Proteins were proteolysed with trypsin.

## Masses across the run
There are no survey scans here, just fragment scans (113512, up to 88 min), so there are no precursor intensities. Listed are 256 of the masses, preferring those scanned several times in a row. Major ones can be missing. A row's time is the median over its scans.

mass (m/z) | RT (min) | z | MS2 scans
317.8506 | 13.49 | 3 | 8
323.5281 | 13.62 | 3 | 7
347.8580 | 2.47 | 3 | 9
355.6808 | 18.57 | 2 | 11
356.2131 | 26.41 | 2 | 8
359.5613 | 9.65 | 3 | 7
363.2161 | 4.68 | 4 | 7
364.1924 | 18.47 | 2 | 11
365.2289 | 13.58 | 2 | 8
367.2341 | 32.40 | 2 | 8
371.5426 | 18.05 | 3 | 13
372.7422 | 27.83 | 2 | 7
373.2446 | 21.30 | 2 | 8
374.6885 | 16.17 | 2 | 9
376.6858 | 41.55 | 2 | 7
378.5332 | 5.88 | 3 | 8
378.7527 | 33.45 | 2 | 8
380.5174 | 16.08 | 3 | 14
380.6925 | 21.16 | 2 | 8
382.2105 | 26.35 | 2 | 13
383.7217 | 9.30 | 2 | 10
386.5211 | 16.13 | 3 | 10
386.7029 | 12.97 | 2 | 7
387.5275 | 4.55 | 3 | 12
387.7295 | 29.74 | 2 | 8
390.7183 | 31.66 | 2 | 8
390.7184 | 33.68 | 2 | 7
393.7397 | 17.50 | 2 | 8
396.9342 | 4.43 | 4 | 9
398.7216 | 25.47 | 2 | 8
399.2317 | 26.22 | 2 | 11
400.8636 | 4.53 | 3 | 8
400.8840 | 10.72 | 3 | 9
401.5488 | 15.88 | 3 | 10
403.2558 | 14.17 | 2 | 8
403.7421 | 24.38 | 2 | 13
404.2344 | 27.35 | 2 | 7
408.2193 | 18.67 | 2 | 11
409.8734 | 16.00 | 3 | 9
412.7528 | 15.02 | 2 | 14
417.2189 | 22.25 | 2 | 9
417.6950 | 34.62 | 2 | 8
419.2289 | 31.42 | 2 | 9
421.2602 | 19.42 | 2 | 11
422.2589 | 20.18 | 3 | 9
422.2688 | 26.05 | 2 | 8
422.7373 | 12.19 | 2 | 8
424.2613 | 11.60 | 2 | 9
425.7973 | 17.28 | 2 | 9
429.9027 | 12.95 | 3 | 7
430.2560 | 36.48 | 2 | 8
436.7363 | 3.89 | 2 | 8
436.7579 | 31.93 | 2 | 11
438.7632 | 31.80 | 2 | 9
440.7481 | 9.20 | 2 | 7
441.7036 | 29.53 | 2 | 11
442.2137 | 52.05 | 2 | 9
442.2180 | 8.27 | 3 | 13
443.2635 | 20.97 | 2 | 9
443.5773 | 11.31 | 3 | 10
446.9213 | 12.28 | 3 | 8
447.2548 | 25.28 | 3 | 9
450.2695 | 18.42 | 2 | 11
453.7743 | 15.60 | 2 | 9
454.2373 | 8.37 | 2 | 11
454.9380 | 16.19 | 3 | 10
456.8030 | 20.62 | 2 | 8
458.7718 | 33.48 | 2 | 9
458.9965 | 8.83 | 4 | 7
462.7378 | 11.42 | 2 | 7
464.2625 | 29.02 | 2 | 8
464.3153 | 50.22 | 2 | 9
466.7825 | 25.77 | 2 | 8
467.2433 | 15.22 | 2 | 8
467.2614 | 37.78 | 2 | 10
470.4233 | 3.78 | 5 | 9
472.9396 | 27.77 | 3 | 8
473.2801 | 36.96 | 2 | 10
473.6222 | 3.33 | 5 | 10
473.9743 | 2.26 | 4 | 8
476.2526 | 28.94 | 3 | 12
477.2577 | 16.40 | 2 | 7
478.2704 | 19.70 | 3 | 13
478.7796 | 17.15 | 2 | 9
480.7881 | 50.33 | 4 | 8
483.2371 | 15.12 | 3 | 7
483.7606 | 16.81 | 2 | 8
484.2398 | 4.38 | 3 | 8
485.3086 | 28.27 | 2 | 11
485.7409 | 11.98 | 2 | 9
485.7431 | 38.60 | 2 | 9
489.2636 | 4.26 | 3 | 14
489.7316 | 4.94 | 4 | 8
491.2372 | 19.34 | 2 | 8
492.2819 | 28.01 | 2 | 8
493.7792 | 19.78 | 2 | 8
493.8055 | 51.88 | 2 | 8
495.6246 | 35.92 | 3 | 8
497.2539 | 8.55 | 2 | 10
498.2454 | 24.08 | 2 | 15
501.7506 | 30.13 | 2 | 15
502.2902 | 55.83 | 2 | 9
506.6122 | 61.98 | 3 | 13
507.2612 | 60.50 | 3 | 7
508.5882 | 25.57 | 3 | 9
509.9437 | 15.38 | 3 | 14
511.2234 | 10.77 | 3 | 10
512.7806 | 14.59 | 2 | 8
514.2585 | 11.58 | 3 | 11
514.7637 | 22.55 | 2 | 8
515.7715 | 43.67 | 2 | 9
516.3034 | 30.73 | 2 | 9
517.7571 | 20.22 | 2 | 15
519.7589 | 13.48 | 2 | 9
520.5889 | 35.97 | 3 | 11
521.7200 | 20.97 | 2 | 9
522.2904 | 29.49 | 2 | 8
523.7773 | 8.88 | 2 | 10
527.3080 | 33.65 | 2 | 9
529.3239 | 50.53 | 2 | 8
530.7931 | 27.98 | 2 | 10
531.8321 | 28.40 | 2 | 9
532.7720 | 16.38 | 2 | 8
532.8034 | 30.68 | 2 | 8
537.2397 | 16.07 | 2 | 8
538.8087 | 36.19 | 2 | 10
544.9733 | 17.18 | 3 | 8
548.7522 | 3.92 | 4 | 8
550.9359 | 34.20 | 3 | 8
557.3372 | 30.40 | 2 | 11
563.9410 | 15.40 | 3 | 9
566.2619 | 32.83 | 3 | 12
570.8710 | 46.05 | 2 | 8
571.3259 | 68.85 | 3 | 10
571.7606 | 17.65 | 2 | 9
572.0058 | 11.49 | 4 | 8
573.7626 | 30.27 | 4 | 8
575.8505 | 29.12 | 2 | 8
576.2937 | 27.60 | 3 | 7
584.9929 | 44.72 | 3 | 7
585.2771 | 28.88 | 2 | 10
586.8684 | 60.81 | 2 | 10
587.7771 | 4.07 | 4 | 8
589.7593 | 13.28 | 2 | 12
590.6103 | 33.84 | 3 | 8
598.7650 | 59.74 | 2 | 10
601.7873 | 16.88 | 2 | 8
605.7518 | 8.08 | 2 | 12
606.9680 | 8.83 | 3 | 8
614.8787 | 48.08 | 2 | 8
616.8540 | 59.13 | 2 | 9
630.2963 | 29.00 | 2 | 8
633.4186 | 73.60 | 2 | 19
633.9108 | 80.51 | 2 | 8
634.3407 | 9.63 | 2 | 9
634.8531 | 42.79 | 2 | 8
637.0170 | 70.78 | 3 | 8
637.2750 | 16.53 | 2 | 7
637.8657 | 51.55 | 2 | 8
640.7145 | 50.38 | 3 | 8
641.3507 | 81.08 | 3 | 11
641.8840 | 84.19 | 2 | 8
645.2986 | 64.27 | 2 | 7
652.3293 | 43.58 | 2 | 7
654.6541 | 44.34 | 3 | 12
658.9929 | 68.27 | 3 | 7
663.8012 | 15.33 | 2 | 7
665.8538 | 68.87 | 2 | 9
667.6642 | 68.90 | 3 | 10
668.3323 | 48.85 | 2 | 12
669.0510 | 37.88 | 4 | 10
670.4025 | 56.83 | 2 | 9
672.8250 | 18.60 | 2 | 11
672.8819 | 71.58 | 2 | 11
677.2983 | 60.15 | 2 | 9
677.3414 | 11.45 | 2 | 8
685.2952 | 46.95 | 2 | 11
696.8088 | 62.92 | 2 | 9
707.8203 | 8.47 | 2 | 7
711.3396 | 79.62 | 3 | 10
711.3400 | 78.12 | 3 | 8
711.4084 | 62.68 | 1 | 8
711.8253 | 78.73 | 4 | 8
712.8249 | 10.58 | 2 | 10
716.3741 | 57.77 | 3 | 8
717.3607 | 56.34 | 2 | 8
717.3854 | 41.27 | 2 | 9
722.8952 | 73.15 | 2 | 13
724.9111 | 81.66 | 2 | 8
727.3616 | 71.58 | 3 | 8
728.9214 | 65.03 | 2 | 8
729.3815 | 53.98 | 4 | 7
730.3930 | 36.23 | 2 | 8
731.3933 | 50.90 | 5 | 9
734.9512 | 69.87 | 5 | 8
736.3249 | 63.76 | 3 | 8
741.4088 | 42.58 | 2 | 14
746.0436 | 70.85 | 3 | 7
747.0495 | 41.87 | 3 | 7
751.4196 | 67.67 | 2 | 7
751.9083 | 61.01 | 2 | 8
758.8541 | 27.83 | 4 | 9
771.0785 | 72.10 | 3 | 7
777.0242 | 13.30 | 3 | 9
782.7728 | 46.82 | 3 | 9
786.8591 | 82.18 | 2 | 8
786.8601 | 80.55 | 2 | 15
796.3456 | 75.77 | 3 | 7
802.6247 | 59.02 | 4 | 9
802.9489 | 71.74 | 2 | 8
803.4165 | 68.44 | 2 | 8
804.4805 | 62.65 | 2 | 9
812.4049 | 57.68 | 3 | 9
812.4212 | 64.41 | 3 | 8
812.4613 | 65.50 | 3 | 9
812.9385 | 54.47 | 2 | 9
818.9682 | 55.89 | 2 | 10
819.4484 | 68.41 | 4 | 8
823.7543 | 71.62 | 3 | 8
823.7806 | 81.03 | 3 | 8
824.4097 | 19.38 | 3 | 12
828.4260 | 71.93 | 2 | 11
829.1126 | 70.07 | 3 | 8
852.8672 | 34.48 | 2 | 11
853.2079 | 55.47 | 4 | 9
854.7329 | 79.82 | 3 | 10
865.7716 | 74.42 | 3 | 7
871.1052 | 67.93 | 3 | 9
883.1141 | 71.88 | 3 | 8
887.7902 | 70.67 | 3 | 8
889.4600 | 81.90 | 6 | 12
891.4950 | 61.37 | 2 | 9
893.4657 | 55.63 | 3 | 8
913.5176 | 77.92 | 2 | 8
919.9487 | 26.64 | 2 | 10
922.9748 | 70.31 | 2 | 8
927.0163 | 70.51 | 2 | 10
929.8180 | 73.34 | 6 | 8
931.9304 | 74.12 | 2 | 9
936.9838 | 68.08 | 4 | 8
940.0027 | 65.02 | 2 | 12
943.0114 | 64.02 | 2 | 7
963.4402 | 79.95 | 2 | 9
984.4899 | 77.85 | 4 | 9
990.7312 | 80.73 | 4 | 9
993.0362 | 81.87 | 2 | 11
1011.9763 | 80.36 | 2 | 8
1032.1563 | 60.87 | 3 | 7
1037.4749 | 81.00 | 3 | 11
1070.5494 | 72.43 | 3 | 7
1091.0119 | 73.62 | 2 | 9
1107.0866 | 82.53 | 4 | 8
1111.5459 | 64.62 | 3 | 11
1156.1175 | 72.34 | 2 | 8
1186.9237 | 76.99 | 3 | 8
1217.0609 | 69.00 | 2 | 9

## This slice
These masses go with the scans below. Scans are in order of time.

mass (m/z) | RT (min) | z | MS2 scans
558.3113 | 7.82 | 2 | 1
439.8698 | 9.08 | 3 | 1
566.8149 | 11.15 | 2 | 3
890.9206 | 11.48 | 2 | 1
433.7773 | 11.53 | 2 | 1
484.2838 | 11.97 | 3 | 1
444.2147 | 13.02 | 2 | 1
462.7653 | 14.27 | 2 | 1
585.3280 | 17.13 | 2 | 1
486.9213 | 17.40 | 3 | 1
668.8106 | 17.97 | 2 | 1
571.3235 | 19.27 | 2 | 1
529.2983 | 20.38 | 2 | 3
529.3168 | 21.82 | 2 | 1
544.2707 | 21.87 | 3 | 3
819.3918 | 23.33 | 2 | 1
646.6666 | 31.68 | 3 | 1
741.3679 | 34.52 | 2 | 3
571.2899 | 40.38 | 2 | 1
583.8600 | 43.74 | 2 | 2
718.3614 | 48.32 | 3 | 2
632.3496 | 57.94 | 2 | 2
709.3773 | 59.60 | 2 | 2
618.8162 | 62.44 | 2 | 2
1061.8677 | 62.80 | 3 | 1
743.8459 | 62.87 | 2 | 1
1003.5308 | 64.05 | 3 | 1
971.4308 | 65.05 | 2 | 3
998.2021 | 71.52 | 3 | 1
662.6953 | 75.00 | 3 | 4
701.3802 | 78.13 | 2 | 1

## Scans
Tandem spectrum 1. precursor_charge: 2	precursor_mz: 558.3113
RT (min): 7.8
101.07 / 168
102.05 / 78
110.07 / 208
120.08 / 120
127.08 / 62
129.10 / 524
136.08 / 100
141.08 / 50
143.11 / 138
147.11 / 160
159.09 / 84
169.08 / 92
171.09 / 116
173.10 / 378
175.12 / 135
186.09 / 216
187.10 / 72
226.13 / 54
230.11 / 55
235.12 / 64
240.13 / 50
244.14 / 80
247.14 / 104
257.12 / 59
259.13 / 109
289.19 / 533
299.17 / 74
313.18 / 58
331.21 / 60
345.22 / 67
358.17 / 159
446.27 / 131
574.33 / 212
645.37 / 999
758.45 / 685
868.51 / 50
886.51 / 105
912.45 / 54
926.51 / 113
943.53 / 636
Peptide call: TAGQIAQTGLR
Certainty: high, 99%
Close rivals: none in contention
Annotation:
* 101.07 = Imm-Q
* 175.12 = y1
* 257.12 = int AGQ
* 299.17 = int GQI
* 345.22 = y3
* 358.17 = b4
* 446.27 = y4
* 574.33 = y5
* 645.37 = y6
* 758.45 = y7
* 886.51 = y8
* 926.51 = y9-17
* 943.53 = y9

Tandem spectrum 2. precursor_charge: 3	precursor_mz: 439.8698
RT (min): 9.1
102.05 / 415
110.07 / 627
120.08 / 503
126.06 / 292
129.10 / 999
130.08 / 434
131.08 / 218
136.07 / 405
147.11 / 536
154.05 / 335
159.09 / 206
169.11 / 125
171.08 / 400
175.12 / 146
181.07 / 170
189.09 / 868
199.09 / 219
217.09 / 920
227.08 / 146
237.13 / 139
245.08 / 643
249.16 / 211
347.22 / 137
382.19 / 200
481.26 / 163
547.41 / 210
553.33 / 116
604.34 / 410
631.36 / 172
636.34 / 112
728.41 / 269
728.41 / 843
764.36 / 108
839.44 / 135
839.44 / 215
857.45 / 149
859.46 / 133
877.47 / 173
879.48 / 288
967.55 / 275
Peptide call: SEDEEPFHVTK
Certainty: fairly high, 90%
Close rivals: none in contention
Annotation:
* 102.05 = Imm-E
* 110.07 = Imm-H
* 120.08 = Imm-F
* 147.11 = y1
* 189.09 = a2
* 382.19 = int PFH
* 481.26 = int PFHV
* 631.36 = y5
* 728.41 = y6
* 839.44 = y7-18
* 857.45 = y7

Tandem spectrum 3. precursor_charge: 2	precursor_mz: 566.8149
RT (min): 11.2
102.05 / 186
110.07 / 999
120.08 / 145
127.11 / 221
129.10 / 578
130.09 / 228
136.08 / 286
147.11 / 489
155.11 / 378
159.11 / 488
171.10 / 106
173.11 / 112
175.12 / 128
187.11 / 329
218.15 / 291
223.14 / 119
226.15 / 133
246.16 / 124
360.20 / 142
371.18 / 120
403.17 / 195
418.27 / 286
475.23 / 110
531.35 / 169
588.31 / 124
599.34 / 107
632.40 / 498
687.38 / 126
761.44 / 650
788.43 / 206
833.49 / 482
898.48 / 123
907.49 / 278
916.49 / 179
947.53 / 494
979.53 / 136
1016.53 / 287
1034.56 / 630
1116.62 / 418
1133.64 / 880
Peptide call: VSNAETISAIK
Certainty: high, 99%
Close rivals: none in contention
Annotation:
* 102.05 = Imm-E
* 130.09 = y1-17
* 147.11 = y1
* 187.11 = b2
* 418.27 = y4
* 531.35 = y5
* 632.40 = y6
* 761.44 = y7
* 1016.53 = y10-17

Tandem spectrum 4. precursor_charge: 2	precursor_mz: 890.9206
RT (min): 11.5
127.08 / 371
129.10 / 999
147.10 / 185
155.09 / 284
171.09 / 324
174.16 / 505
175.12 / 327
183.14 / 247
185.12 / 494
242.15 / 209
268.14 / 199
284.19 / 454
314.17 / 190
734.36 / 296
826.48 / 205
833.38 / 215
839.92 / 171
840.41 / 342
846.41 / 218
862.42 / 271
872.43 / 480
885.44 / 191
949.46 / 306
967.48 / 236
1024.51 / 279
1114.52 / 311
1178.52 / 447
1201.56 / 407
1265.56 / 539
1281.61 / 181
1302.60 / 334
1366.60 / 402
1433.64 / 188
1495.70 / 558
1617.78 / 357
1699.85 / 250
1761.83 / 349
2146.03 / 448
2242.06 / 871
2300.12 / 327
Peptide call: IAVMTSGGDSQGM(ox)NAAVR
Certainty: fairly high, 90%
Close rivals: none in contention
Annotation:
* 175.12 = y1
* 284.19 = b3
* 734.36 = y7
* 862.42 = y8
* 949.46 = y9
* 1114.52 = y12-64
* 1178.52 = y12
* 1201.56 = y13-64
* 1265.56 = y13
* 1302.60 = y14-64
* 1366.60 = y14
* 1433.64 = y15-64

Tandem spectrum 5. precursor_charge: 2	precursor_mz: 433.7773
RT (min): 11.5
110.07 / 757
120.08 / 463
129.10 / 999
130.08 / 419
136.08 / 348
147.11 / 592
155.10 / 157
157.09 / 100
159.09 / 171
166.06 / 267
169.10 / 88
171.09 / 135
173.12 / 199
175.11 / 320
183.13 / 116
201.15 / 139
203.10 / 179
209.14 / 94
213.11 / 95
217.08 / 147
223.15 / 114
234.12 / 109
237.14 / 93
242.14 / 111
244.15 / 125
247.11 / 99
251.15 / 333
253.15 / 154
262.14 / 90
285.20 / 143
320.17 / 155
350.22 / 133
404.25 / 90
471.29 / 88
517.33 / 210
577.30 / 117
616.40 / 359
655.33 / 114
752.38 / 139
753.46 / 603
Peptide call: IHVLGSLK
Certainty: high, 98%
Close rivals: none in contention
Annotation:
* 110.07 = Imm-H
* 223.15 = a2
* 251.15 = b2
* 350.22 = b3
* 404.25 = y4
* 517.33 = y5
* 616.40 = y6
* 753.46 = y7

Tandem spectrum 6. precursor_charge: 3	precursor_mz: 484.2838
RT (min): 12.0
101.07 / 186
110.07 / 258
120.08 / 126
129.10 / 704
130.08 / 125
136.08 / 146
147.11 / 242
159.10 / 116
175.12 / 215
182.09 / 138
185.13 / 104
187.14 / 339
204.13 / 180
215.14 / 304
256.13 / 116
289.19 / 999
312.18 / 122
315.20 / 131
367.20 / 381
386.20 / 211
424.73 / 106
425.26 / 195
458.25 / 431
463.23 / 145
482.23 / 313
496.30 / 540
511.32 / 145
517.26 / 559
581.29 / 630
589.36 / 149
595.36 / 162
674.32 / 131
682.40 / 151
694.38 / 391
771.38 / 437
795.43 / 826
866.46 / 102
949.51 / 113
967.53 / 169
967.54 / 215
Peptide call: ELLKPSTSVALHR
Certainty: high, 99%
Close rivals: none in contention
Annotation:
* 110.07 = Imm-H
* 175.12 = y1
* 215.14 = a2
* 312.18 = y2
* 425.26 = y3
* 496.30 = y4
* 682.40 = y6
* 967.53 = y9
Further peaks fit a co-eluting peptide: TATLVDYGK (2+, m/z 484.26): y2 204.13, y3 367.20, y4 482.23, y5 581.29, y6 694.38, y7 795.43, y8 866.46

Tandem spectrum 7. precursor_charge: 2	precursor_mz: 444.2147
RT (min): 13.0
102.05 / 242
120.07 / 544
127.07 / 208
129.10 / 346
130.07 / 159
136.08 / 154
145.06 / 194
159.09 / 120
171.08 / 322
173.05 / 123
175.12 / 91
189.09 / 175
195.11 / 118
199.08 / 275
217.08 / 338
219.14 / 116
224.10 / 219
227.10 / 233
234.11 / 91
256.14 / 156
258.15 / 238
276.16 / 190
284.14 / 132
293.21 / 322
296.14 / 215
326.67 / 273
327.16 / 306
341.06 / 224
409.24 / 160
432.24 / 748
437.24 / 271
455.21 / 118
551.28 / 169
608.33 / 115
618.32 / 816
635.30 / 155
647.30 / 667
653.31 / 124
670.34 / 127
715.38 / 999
Peptide call: DGPWGVEK
Certainty: fairly high, 95%
Close rivals: none in contention
Annotation:
* 102.05 = Imm-E
* 129.10 = y1-18
* 145.06 = a2
* 159.09 = Imm-W
* 173.05 = b2
* 258.15 = y2-18
* 276.16 = y2
* 432.24 = y4
* 618.32 = y5
* 715.38 = y6

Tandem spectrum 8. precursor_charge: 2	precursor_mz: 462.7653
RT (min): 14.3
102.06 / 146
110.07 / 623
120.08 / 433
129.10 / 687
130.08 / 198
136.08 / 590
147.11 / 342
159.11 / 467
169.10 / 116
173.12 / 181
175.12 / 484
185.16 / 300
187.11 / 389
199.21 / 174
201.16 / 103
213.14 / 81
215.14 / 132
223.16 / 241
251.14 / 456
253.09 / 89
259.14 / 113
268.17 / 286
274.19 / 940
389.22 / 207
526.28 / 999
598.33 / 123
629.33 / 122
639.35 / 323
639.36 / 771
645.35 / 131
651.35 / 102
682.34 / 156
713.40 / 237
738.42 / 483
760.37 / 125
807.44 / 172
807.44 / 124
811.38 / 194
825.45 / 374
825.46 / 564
Peptide call: VSVLHDVR
Certainty: high, 99%
Close rivals: none in contention
Annotation:
* 110.07 = Imm-H
* 175.12 = y1
* 187.11 = b2
* 268.17 = b3-18
* 274.19 = y2
* 389.22 = y3
* 526.28 = y4
* 639.36 = y5
* 651.35 = b6
* 738.42 = y6
* 807.44 = y7-18
* 825.46 = y7

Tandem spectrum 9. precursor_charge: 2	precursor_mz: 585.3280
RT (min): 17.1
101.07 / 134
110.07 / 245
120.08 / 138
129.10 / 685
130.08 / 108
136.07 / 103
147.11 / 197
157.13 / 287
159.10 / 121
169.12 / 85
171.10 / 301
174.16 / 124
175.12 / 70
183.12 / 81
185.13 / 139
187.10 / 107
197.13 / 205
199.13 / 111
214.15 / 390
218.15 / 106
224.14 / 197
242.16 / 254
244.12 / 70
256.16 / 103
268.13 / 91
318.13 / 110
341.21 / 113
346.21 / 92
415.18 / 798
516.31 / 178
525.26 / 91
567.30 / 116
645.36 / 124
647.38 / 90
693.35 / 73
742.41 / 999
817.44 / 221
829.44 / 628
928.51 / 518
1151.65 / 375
Peptide call: QLVSPEGLQAK
Certainty: high, 99%
Close rivals: none in contention
Annotation:
* 214.15 = a2
* 218.15 = y2
* 224.14 = b2-18
* 346.21 = y3
* 516.31 = y5
* 525.26 = int PEGLQ
* 645.36 = y6
* 693.35 = b7-18
* 742.41 = y7
* 829.44 = y8
* 928.51 = y9

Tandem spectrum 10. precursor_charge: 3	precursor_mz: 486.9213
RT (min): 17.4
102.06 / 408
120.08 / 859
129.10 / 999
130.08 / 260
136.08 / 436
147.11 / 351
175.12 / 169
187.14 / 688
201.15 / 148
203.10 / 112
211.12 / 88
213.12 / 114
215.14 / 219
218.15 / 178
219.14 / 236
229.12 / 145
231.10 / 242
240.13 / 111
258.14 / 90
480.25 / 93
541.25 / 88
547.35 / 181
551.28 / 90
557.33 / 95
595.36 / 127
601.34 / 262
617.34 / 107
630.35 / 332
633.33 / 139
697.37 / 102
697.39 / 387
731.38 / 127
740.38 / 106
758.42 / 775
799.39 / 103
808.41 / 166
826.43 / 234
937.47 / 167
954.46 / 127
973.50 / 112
Peptide call: KEVEFEGT(-h2o)PLEAK
Certainty: fairly high, 85%
Close rivals: none in contention
Annotation:
* 102.06 = Imm-E
* 120.08 = Imm-F
* 129.10 = y1-18
* 147.11 = y1
* 218.15 = y2
* 258.14 = b2
* 557.33 = y5
* 633.33 = b5
* 697.39 = y7
* 808.41 = y8-18
* 826.43 = y8
* 973.50 = y9

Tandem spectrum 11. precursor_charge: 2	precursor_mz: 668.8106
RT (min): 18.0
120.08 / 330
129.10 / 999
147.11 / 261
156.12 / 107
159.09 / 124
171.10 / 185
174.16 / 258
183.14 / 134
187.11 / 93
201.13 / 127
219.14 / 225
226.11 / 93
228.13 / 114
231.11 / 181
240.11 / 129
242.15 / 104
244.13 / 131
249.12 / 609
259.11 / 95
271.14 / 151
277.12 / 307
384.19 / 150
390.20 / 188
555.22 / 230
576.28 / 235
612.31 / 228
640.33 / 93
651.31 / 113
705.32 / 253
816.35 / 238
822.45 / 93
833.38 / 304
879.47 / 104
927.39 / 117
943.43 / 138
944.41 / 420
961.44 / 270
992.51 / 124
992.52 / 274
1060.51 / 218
Peptide call: EFVQQEWNEK
Certainty: high, 99%
Close rivals: none in contention
Annotation:
* 120.08 = Imm-F
* 228.13 = int VQ
* 249.12 = a2
* 259.11 = b2-18
* 277.12 = b2
* 390.20 = y3
* 576.28 = y4
* 705.32 = y5
* 816.35 = y6-17
* 833.38 = y6
* 943.43 = y7-18
* 944.41 = y7-17
* 961.44 = y7
* 1060.51 = y8

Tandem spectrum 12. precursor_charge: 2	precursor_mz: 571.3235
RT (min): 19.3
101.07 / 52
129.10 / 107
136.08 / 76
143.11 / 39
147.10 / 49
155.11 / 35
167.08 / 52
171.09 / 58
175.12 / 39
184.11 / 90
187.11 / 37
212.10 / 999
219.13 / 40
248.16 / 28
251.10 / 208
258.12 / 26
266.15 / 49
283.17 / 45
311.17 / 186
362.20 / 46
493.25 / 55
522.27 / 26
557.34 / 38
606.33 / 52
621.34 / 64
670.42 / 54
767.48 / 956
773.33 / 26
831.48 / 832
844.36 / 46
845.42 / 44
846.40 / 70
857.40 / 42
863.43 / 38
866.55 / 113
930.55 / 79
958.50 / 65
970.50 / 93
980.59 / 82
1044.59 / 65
Peptide call: PNVPIVM(ox)VTR
Certainty: high, 99%
Close rivals: none in contention
Annotation:
* 175.12 = y1
* 184.11 = a2
* 212.10 = b2
* 311.17 = b3
* 522.27 = y4
* 557.34 = y5-64
* 621.34 = y5
* 670.42 = y6-64
* 767.48 = y7-64
* 831.48 = y7
* 866.55 = y8-64
* 930.55 = y8
* 980.59 = y9-64
* 1044.59 = y9

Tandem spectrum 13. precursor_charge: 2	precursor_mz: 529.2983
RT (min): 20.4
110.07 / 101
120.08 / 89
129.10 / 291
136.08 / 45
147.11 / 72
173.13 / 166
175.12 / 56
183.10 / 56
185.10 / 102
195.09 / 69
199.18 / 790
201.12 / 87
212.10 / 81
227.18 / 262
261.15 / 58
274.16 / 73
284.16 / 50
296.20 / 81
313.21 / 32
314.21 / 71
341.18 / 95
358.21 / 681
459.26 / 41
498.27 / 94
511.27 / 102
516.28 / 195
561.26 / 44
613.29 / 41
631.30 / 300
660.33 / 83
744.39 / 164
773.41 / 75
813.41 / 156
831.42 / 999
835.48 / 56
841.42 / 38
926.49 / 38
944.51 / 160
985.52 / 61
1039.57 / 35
Peptide call: LLSLDGTPNK
Certainty: high, 99%
Close rivals: none in contention
Annotation:
* 129.10 = y1-18
* 147.11 = y1
* 199.18 = a2
* 212.10 = int PN
* 227.18 = b2
* 261.15 = y2
* 296.20 = b3-18
* 314.21 = b3
* 341.18 = y3-17
* 358.21 = y3
* 459.26 = y4
* 498.27 = y5-18
* 516.28 = y5
* 613.29 = y6-18
* 631.30 = y6
* 744.39 = y7
* 813.41 = y8-18
* 831.42 = y8
* 926.49 = y9-18
* 944.51 = y9

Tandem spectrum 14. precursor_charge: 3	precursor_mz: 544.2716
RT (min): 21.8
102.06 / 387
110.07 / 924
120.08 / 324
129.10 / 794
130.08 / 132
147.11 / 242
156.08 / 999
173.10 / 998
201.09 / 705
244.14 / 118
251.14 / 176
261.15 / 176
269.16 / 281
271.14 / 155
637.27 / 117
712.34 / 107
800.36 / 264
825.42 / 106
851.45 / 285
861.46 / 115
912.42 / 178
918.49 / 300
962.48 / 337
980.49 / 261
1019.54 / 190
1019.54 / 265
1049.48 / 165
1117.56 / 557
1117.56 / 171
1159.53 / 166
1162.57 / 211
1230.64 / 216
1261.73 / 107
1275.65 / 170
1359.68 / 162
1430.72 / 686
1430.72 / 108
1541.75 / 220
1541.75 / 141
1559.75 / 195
Peptide call: AEAEIHEGFQHLLH
Certainty: high, 99%
Close rivals: none in contention
Annotation:
* 102.06 = Imm-E
* 110.07 = Imm-H
* 120.08 = Imm-F
* 156.08 = y1
* 173.10 = a2
* 269.16 = y2
* 851.45 = y7
* 962.48 = y8-18
* 980.49 = y8
* 1117.56 = y9
* 1230.64 = y10
* 1359.68 = y11
* 1430.72 = y12
* 1541.75 = y13-18
* 1559.75 = y13

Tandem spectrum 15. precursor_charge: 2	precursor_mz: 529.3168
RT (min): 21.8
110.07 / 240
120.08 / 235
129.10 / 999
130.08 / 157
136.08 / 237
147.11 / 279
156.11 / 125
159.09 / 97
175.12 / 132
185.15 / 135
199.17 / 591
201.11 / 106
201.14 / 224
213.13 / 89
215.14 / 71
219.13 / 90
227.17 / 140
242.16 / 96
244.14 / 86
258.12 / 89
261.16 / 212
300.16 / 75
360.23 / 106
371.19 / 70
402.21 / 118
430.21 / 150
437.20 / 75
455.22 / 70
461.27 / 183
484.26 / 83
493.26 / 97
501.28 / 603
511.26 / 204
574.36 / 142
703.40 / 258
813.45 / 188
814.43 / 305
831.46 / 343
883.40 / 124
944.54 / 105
Peptide call: LLQELTVNK
Certainty: high, 99%
Close rivals: none in contention
Annotation:
* 129.10 = y1-18
* 147.11 = y1
* 227.17 = b2
* 261.16 = y2
* 360.23 = y3
* 371.19 = int LQE
* 461.27 = y4
* 574.36 = y5
* 703.40 = y6
* 813.45 = y7-18
* 814.43 = y7-17
* 831.46 = y7
* 944.54 = y8

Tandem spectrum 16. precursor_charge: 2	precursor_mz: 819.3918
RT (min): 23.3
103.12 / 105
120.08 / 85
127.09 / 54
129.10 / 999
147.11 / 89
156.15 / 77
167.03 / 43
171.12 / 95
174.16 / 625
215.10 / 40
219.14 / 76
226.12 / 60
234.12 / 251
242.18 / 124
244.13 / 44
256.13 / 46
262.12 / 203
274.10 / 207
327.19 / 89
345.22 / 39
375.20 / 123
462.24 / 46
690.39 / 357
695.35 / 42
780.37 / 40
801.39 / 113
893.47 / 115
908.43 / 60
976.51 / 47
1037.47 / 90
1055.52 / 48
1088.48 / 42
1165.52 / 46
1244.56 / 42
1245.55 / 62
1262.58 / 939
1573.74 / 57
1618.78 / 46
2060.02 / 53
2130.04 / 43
Peptide call: NFIPQEQQNTFDR isolated at M+1
Certainty: high, 99%
Close rivals: none in contention
Annotation:
* 120.08 = Imm-F
* 234.12 = a2
* 262.12 = b2
* 375.20 = b3
* 908.43 = y7
* 1037.47 = y8
* 1165.52 = y9
* 1244.56 = y10-18
* 1245.55 = y10-17
* 1262.58 = y10

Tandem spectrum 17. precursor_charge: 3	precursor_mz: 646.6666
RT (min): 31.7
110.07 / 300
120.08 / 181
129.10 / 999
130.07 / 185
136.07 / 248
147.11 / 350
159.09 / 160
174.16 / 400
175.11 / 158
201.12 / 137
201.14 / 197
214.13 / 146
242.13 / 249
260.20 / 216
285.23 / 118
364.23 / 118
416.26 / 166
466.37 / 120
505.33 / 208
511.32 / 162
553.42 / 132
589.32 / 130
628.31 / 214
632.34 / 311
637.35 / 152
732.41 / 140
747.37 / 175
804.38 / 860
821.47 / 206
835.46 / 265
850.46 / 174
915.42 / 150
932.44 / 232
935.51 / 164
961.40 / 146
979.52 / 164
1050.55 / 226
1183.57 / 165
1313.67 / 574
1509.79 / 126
Peptide call: LLHWSIANAQGDSEAVAR
Certainty: high, 99%
Close rivals: none in contention
Annotation:
* 110.07 = Imm-H
* 159.09 = Imm-W
* 364.23 = b3
* 416.26 = y4
* 632.34 = y6
* 637.35 = b5
* 747.37 = y7
* 804.38 = y8
* 821.47 = b7
* 915.42 = y9-17
* 932.44 = y9
* 935.51 = b8

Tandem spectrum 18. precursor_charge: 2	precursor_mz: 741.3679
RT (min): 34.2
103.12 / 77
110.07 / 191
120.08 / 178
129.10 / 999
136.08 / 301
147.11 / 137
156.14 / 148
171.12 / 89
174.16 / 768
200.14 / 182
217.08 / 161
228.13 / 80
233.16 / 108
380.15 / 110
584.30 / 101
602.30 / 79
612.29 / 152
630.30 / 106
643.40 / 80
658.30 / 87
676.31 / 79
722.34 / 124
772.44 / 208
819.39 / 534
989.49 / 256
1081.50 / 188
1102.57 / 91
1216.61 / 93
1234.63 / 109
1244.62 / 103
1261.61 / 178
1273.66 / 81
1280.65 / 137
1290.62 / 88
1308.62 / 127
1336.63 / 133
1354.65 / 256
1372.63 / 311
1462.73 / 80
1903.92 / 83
Peptide call: SEYLGIPEEGPYK
Certainty: fairly high, 90%
Close rivals: none in contention
Annotation:
* 129.10 = y1-18
* 136.08 = Imm-Y
* 147.11 = y1
* 217.08 = b2
* 380.15 = b3
* 819.39 = y7
* 989.49 = y9
* 1102.57 = y10

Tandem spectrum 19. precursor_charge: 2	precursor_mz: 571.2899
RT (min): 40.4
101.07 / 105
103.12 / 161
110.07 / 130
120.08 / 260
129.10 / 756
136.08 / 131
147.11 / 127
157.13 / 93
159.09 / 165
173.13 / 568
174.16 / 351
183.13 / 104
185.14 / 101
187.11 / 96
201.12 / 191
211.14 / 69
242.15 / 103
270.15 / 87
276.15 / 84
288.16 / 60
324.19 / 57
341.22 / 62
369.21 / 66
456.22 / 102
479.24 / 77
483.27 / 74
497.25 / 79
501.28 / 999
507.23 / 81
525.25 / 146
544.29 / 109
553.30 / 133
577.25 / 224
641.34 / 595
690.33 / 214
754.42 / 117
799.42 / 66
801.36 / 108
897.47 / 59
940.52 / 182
Peptide call: (pyro)-QVLQLGEDEK
Certainty: fairly high, 90%
Close rivals: none in contention
Annotation:
* 101.07 = Imm-Q
* 129.10 = y1-18
* 147.11 = y1
* 276.15 = y2
* 324.19 = b3
* 577.25 = y5
* 690.33 = y6
* 801.36 = y7-17

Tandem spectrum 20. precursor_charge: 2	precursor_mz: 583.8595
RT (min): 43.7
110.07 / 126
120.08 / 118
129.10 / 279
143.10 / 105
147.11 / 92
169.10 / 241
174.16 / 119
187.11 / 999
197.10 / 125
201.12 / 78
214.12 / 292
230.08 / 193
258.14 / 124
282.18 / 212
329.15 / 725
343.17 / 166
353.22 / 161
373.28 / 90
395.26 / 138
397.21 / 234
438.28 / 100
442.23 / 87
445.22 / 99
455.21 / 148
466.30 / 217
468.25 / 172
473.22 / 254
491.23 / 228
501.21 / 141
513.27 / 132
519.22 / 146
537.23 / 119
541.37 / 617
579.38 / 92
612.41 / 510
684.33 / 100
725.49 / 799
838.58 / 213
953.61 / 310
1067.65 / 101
Peptide call: VNDIIAPALIK
Certainty: high, 99%
Close rivals: none in contention
Annotation:
* 169.10 = int AP
* 197.10 = b2-17
* 214.12 = b2
* 230.08 = int ND
* 282.18 = int IAP
* 329.15 = b3
* 353.22 = int IAPA
* 373.28 = y3
* 395.26 = int IIAP
* 442.23 = b4
* 541.37 = y5
* 612.41 = y6
* 725.49 = y7
* 838.58 = y8
* 953.61 = y9
* 1067.65 = y10

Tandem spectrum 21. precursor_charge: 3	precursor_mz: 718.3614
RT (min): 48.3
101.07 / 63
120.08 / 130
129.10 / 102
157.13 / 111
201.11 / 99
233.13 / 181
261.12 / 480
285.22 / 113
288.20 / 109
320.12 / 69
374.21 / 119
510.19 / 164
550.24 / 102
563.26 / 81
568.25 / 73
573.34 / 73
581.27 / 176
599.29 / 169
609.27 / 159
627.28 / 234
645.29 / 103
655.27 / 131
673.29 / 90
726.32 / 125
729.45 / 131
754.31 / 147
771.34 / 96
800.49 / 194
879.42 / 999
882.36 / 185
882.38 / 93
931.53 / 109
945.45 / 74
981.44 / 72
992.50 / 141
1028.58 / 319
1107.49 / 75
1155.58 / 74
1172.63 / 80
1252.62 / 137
Peptide call: ADAHDPFQVGSPMAGVVVEVK
Certainty: fairly high, 90%
Close rivals: none in contention
Annotation:
* 101.07 = Imm-Q
* 120.08 = Imm-F
* 510.19 = b5
* 726.32 = a7
* 729.45 = y7
* 754.31 = b7
* 800.49 = y8
* 882.38 = b8
* 931.53 = y9
* 945.45 = b19-18^2
* 981.44 = b9
* 1028.58 = y10
* 1107.49 = b11-18
* 1172.63 = y12

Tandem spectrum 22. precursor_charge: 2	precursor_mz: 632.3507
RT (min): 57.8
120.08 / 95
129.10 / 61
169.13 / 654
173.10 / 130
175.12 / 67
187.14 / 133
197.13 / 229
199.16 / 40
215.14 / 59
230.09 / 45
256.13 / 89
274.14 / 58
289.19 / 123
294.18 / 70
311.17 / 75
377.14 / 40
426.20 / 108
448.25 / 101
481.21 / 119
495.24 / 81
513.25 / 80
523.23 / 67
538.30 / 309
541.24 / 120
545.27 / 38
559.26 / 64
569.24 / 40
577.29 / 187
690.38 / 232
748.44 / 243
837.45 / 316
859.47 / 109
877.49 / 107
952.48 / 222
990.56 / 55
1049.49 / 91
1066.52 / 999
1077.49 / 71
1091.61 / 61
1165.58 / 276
Peptide call: TATIEPLPFFK
Certainty: high, 99%
Close rivals: none in contention
Annotation:
* 120.08 = Imm-F
* 256.13 = b3-18
* 274.14 = b3
* 294.18 = y2
* 538.30 = y4
* 748.44 = y6
* 859.47 = y7-18
* 877.49 = y7
* 990.56 = y8
* 1091.61 = y9

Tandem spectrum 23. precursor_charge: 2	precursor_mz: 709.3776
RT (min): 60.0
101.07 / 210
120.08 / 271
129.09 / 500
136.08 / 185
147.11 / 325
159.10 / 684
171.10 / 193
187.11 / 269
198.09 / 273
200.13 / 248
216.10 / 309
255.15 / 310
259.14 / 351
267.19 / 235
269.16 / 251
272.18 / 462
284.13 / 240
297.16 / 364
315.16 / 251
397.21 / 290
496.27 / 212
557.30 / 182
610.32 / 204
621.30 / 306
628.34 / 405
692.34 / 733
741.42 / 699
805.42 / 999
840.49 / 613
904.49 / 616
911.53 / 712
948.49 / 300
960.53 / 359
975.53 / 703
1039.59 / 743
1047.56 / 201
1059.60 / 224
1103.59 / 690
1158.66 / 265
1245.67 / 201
Peptide call: GASVQAVLAELM(ox)GR
Certainty: high, 99%
Close rivals: none in contention
Annotation:
* 101.07 = a2
* 216.10 = b3
* 297.16 = b4-18
* 557.30 = y5-64
* 621.30 = y5
* 628.34 = y6-64
* 692.34 = y6
* 741.42 = y7-64
* 805.42 = y7
* 840.49 = y8-64
* 904.49 = y8
* 911.53 = y9-64
* 975.53 = y9
* 1039.59 = b11
* 1103.59 = y10

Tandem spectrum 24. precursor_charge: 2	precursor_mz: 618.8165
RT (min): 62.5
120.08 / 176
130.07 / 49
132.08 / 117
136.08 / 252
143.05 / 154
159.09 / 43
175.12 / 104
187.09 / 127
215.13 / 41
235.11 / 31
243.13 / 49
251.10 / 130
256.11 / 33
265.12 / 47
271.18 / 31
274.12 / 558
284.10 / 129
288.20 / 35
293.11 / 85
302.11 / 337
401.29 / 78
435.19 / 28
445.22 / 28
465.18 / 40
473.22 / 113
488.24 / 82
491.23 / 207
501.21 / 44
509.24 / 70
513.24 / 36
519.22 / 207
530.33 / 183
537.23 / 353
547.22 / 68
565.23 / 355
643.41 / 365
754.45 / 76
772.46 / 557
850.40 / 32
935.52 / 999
Peptide call: DWYEIELLR
Certainty: high, 99%
Close rivals: none in contention
Annotation:
* 136.08 = Imm-Y
* 159.09 = Imm-W
* 175.12 = y1
* 243.13 = int EI
* 265.12 = int YE-28
* 271.18 = y2-17
* 274.12 = a2
* 284.10 = b2-18
* 288.20 = y2
* 293.11 = int YE
* 302.11 = b2
* 401.29 = y3
* 465.18 = b3
* 530.33 = y4
* 643.41 = y5
* 754.45 = y6-18
* 772.46 = y6
* 935.52 = y7

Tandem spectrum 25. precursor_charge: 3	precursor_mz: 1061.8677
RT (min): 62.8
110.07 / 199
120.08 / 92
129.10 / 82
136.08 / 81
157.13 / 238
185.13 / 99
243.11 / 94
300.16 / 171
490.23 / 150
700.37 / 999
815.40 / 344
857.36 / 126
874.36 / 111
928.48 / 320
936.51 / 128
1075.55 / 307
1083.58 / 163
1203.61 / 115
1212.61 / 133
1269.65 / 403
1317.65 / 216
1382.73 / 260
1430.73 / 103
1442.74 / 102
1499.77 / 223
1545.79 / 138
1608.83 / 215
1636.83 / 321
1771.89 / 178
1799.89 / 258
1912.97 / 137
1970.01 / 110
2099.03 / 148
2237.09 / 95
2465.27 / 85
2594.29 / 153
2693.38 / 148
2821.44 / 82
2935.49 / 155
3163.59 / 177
Peptide call: AIDAGADGVQIHSANGYLLNQFLDPISNNR
Certainty: fairly high, 90%
Close rivals: none in contention
Annotation:
* 110.07 = Imm-H
* 120.08 = Imm-F
* 136.08 = Imm-Y
* 157.13 = a2
* 243.11 = int NQ
* 300.16 = b3
* 490.23 = y4
* 700.37 = y6
* 815.40 = y7
* 928.48 = y8
* 1075.55 = y9
* 1203.61 = y10
* 1317.65 = y11
* 1430.73 = y12
* 1442.74 = y27^2

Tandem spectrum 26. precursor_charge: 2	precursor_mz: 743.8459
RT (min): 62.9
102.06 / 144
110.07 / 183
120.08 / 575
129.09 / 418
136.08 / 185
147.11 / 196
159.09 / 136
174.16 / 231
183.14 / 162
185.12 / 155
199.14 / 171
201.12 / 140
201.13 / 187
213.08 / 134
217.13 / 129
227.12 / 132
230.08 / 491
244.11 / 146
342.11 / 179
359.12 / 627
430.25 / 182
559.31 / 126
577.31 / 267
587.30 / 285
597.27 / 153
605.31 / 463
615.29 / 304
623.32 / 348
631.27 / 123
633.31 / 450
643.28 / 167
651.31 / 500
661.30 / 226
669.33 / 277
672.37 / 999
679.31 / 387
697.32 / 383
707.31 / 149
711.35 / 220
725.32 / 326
Peptide call: GAQDFQFDFPWK isolated at M+1
Certainty: low, 50%
Close rivals: none in contention
Annotation:
* 120.08 = Imm-F
* 159.09 = Imm-W
* 430.25 = y3
* 577.31 = y4
* 615.29 = y9^2
* 679.31 = y10^2

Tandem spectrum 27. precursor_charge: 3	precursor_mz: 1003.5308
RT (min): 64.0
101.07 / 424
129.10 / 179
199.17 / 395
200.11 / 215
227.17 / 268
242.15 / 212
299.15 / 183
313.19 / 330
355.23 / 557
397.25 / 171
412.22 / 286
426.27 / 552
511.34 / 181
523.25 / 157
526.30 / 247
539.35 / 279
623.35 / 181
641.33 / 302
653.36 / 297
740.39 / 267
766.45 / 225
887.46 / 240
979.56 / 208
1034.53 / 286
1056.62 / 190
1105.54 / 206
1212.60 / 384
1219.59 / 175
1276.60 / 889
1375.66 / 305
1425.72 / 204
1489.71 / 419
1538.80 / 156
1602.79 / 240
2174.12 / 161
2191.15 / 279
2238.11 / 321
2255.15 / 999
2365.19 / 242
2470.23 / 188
Peptide call: LLQALSQPSNLLQLNVGNAM(ox)FVDEHLK
Certainty: high, 99%
Close rivals: none in contention
Annotation:
* 101.07 = Imm-Q
* 227.17 = b2
* 242.15 = int LQ
* 313.19 = int LQA
* 355.23 = b3
* 397.25 = y3
* 412.22 = int PSNL
* 426.27 = b4
* 526.30 = y4
* 539.35 = b5
* 641.33 = y5
* 653.36 = int PSNLLQ
* 740.39 = y6
* 887.46 = y7
* 1105.54 = y9
* 1212.60 = y11-64
* 1219.59 = y10
* 1276.60 = y11
* 1375.66 = y12
* 1489.71 = y13
* 1538.80 = y14-64
* 1602.79 = y14
* 2191.15 = y20-64
* 2238.11 = y20-17
* 2255.15 = y20
* 2365.19 = y21-18
* 2470.23 = y22

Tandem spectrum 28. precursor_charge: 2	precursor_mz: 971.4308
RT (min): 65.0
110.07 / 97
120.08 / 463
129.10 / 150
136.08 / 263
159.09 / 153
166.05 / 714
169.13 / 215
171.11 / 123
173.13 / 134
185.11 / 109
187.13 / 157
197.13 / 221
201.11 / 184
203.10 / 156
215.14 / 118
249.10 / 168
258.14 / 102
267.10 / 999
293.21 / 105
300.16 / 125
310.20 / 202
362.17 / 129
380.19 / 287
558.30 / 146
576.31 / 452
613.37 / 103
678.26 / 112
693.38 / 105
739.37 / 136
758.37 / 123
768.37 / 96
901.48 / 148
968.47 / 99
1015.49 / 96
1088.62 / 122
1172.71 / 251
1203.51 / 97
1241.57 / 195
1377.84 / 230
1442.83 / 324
Peptide call: FGDSAAEYQSFYPVLTM(ox)
Certainty: fairly high, 90%
Close rivals: none in contention
Annotation:
* 120.08 = Imm-F
* 136.08 = Imm-Y
* 166.05 = y1
* 197.13 = int PV
* 267.10 = y2
* 362.17 = y3-18
* 380.19 = y3
* 558.30 = y5-18
* 576.31 = y5
* 739.37 = y6
* 1203.51 = b11

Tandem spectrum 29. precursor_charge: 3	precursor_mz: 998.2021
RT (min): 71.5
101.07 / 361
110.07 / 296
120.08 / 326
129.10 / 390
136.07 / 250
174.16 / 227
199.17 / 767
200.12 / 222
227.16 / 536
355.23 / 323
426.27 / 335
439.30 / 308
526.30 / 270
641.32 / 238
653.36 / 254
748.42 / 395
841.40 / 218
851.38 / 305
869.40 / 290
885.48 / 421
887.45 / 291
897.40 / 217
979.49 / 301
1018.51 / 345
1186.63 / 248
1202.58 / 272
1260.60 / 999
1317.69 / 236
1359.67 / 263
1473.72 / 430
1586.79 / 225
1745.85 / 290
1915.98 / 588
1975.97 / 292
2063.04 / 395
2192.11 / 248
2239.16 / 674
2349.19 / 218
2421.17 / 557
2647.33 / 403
Relative to scan 27, the neutral mass is about 15.99 Da lighter. Recurring here: that scan's b3, b4, y4, y5 and y7. Shifted by that mass: scan 27's y11 to 1260.60, y12 to 1359.67, y13 to 1473.72, y14 to 1586.79, y20 to 2239.16.
Peptide call: LLQALSQPSNLLQLNVGNAMFVDEHLK
Certainty: fairly high, 90%
Close rivals: none in contention
Annotation:
* 101.07 = Imm-Q
* 110.07 = Imm-H
* 120.08 = Imm-F
* 129.10 = y1-18
* 355.23 = b3
* 426.27 = b4
* 526.30 = y4
* 641.32 = y5
* 653.36 = int PSNLLQ
* 887.45 = y7
* 1018.51 = y8
* 1260.60 = y11
* 1359.67 = y12
* 1473.72 = y13
* 1586.79 = y14
* 2239.16 = y20
* 2349.19 = y21-18

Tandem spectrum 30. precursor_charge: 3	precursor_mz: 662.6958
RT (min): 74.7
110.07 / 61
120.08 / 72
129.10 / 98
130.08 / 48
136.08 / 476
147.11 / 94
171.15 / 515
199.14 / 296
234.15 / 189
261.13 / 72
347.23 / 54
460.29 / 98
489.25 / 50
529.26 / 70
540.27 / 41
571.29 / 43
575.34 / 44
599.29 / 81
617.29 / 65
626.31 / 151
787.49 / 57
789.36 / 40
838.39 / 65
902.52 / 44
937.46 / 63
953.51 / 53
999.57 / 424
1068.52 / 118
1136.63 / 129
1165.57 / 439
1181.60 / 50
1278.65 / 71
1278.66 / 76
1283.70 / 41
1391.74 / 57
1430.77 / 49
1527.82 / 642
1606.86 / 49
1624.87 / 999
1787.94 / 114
Peptide call: VVYPPFFHPDVIDLLSK
Certainty: high, 99%
Close rivals: none in contention
Annotation:
* 110.07 = Imm-H
* 120.08 = Imm-F
* 136.08 = Imm-Y
* 171.15 = a2
* 199.14 = b2
* 234.15 = y2
* 261.13 = int YP
* 347.23 = y3
* 489.25 = int PPFF
* 540.27 = int PDVID
* 575.34 = y5
* 626.31 = int PPFFH
* 787.49 = y7
* 902.52 = y8
* 999.57 = y9
* 1136.63 = y10
* 1283.70 = y11
* 1430.77 = y12
* 1527.82 = y13
* 1606.86 = y14-18
* 1624.87 = y14
* 1787.94 = y15

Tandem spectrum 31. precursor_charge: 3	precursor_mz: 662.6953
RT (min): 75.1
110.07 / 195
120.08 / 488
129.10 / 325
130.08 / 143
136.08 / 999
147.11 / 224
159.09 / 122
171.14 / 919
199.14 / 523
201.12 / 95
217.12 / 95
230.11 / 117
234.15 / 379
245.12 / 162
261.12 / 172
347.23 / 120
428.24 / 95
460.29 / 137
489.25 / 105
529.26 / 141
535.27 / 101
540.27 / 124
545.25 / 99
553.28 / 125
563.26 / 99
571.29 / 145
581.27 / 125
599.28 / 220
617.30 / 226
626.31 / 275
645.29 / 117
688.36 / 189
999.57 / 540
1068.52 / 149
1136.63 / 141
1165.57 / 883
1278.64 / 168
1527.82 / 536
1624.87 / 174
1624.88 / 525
Same precursor as scan 30 and at about the same time. Recurring here: that scan's b2, y2, y3, y9, y10, y13 and y14.
Peptide call: VVYPPFFHPDVIDLLSK
Certainty: high, 99%
Close rivals: none in contention
Annotation:
* 110.07 = Imm-H
* 120.08 = Imm-F
* 129.10 = y1-18
* 136.08 = Imm-Y
* 147.11 = y1
* 199.14 = b2
* 201.12 = int LS
* 217.12 = y2-17
* 234.15 = y2
* 261.12 = int YP
* 347.23 = y3
* 489.25 = int PPFF
* 529.26 = int PFFH
* 540.27 = int PDVID
* 626.31 = int PPFFH
* 999.57 = y9
* 1136.63 = y10
* 1527.82 = y13
* 1624.88 = y14

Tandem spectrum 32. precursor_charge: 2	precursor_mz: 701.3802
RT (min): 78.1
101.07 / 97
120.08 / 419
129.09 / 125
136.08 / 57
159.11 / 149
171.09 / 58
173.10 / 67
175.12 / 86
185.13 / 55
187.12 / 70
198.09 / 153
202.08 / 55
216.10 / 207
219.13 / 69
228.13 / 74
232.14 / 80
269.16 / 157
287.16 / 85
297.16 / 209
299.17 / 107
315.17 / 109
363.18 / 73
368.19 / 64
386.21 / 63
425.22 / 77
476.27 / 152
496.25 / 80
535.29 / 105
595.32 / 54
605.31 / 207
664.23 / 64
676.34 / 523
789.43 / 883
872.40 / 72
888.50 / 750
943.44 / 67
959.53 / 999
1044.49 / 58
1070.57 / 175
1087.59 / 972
Compared with scan 23, the neutral mass is about 15.99 Da lighter. Recurring here: that scan's b3. Moved by the same mass: that scan's y5 to 605.31, y6 to 676.34, y7 to 789.43, y8 to 888.50, y9 to 959.53.
Peptide call: GASVQAVLAELMGR
Certainty: high, 99%
Close rivals: none in contention
Annotation:
* 101.07 = a2
* 175.12 = y1
* 198.09 = b3-18
* 216.10 = b3
* 228.13 = int VQ
* 232.14 = y2
* 297.16 = b4-18
* 315.17 = b4
* 363.18 = y3
* 386.21 = int ASVQ
* 425.22 = b5-18
* 476.27 = y4
* 496.25 = b6-18
* 535.29 = y10-18^2
* 595.32 = b7-18
* 605.31 = y5
* 676.34 = y6
* 789.43 = y7
* 888.50 = y8
* 959.53 = y9
* 1070.57 = y10-17
* 1087.59 = y10

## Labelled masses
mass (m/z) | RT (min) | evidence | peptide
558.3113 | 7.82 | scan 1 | TAGQIAQTGLR
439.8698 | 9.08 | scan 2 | SEDEEPFHVTK
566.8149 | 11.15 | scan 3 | VSNAETISAIK
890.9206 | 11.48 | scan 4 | IAVMTSGGDSQGM(ox)NAAVR
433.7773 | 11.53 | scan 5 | IHVLGSLK
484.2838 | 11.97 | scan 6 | ELLKPSTSVALHR
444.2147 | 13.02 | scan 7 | DGPWGVEK
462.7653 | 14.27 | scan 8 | VSVLHDVR
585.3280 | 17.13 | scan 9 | QLVSPEGLQAK
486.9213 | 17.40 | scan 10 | KEVEFEGT(-h2o)PLEAK
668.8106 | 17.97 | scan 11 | EFVQQEWNEK
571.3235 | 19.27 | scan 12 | PNVPIVM(ox)VTR
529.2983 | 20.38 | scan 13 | LLSLDGTPNK
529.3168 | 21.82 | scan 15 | LLQELTVNK
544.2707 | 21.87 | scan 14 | AEAEIHEGFQHLLH
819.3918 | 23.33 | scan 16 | NFIPQEQQNTFDR isolated at M+1
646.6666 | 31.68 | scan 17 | LLHWSIANAQGDSEAVAR
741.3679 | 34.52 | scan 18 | SEYLGIPEEGPYK
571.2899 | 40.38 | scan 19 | (pyro)-QVLQLGEDEK
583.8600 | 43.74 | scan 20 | VNDIIAPALIK
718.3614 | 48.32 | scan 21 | ADAHDPFQVGSPMAGVVVEVK
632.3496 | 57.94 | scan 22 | TATIEPLPFFK
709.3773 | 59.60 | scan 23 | GASVQAVLAELM(ox)GR
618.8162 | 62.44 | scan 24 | DWYEIELLR
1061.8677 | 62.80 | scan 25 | AIDAGADGVQIHSANGYLLNQFLDPISNNR
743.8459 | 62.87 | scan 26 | GAQDFQFDFPWK isolated at M+1 (only a guess)
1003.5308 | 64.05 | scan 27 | LLQALSQPSNLLQLNVGNAM(ox)FVDEHLK
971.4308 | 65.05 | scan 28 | FGDSAAEYQSFYPVLTM(ox)
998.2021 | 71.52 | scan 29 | LLQALSQPSNLLQLNVGNAMFVDEHLK
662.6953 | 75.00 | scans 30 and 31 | VVYPPFFHPDVIDLLSK
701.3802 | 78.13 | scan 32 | GASVQAVLAELMGR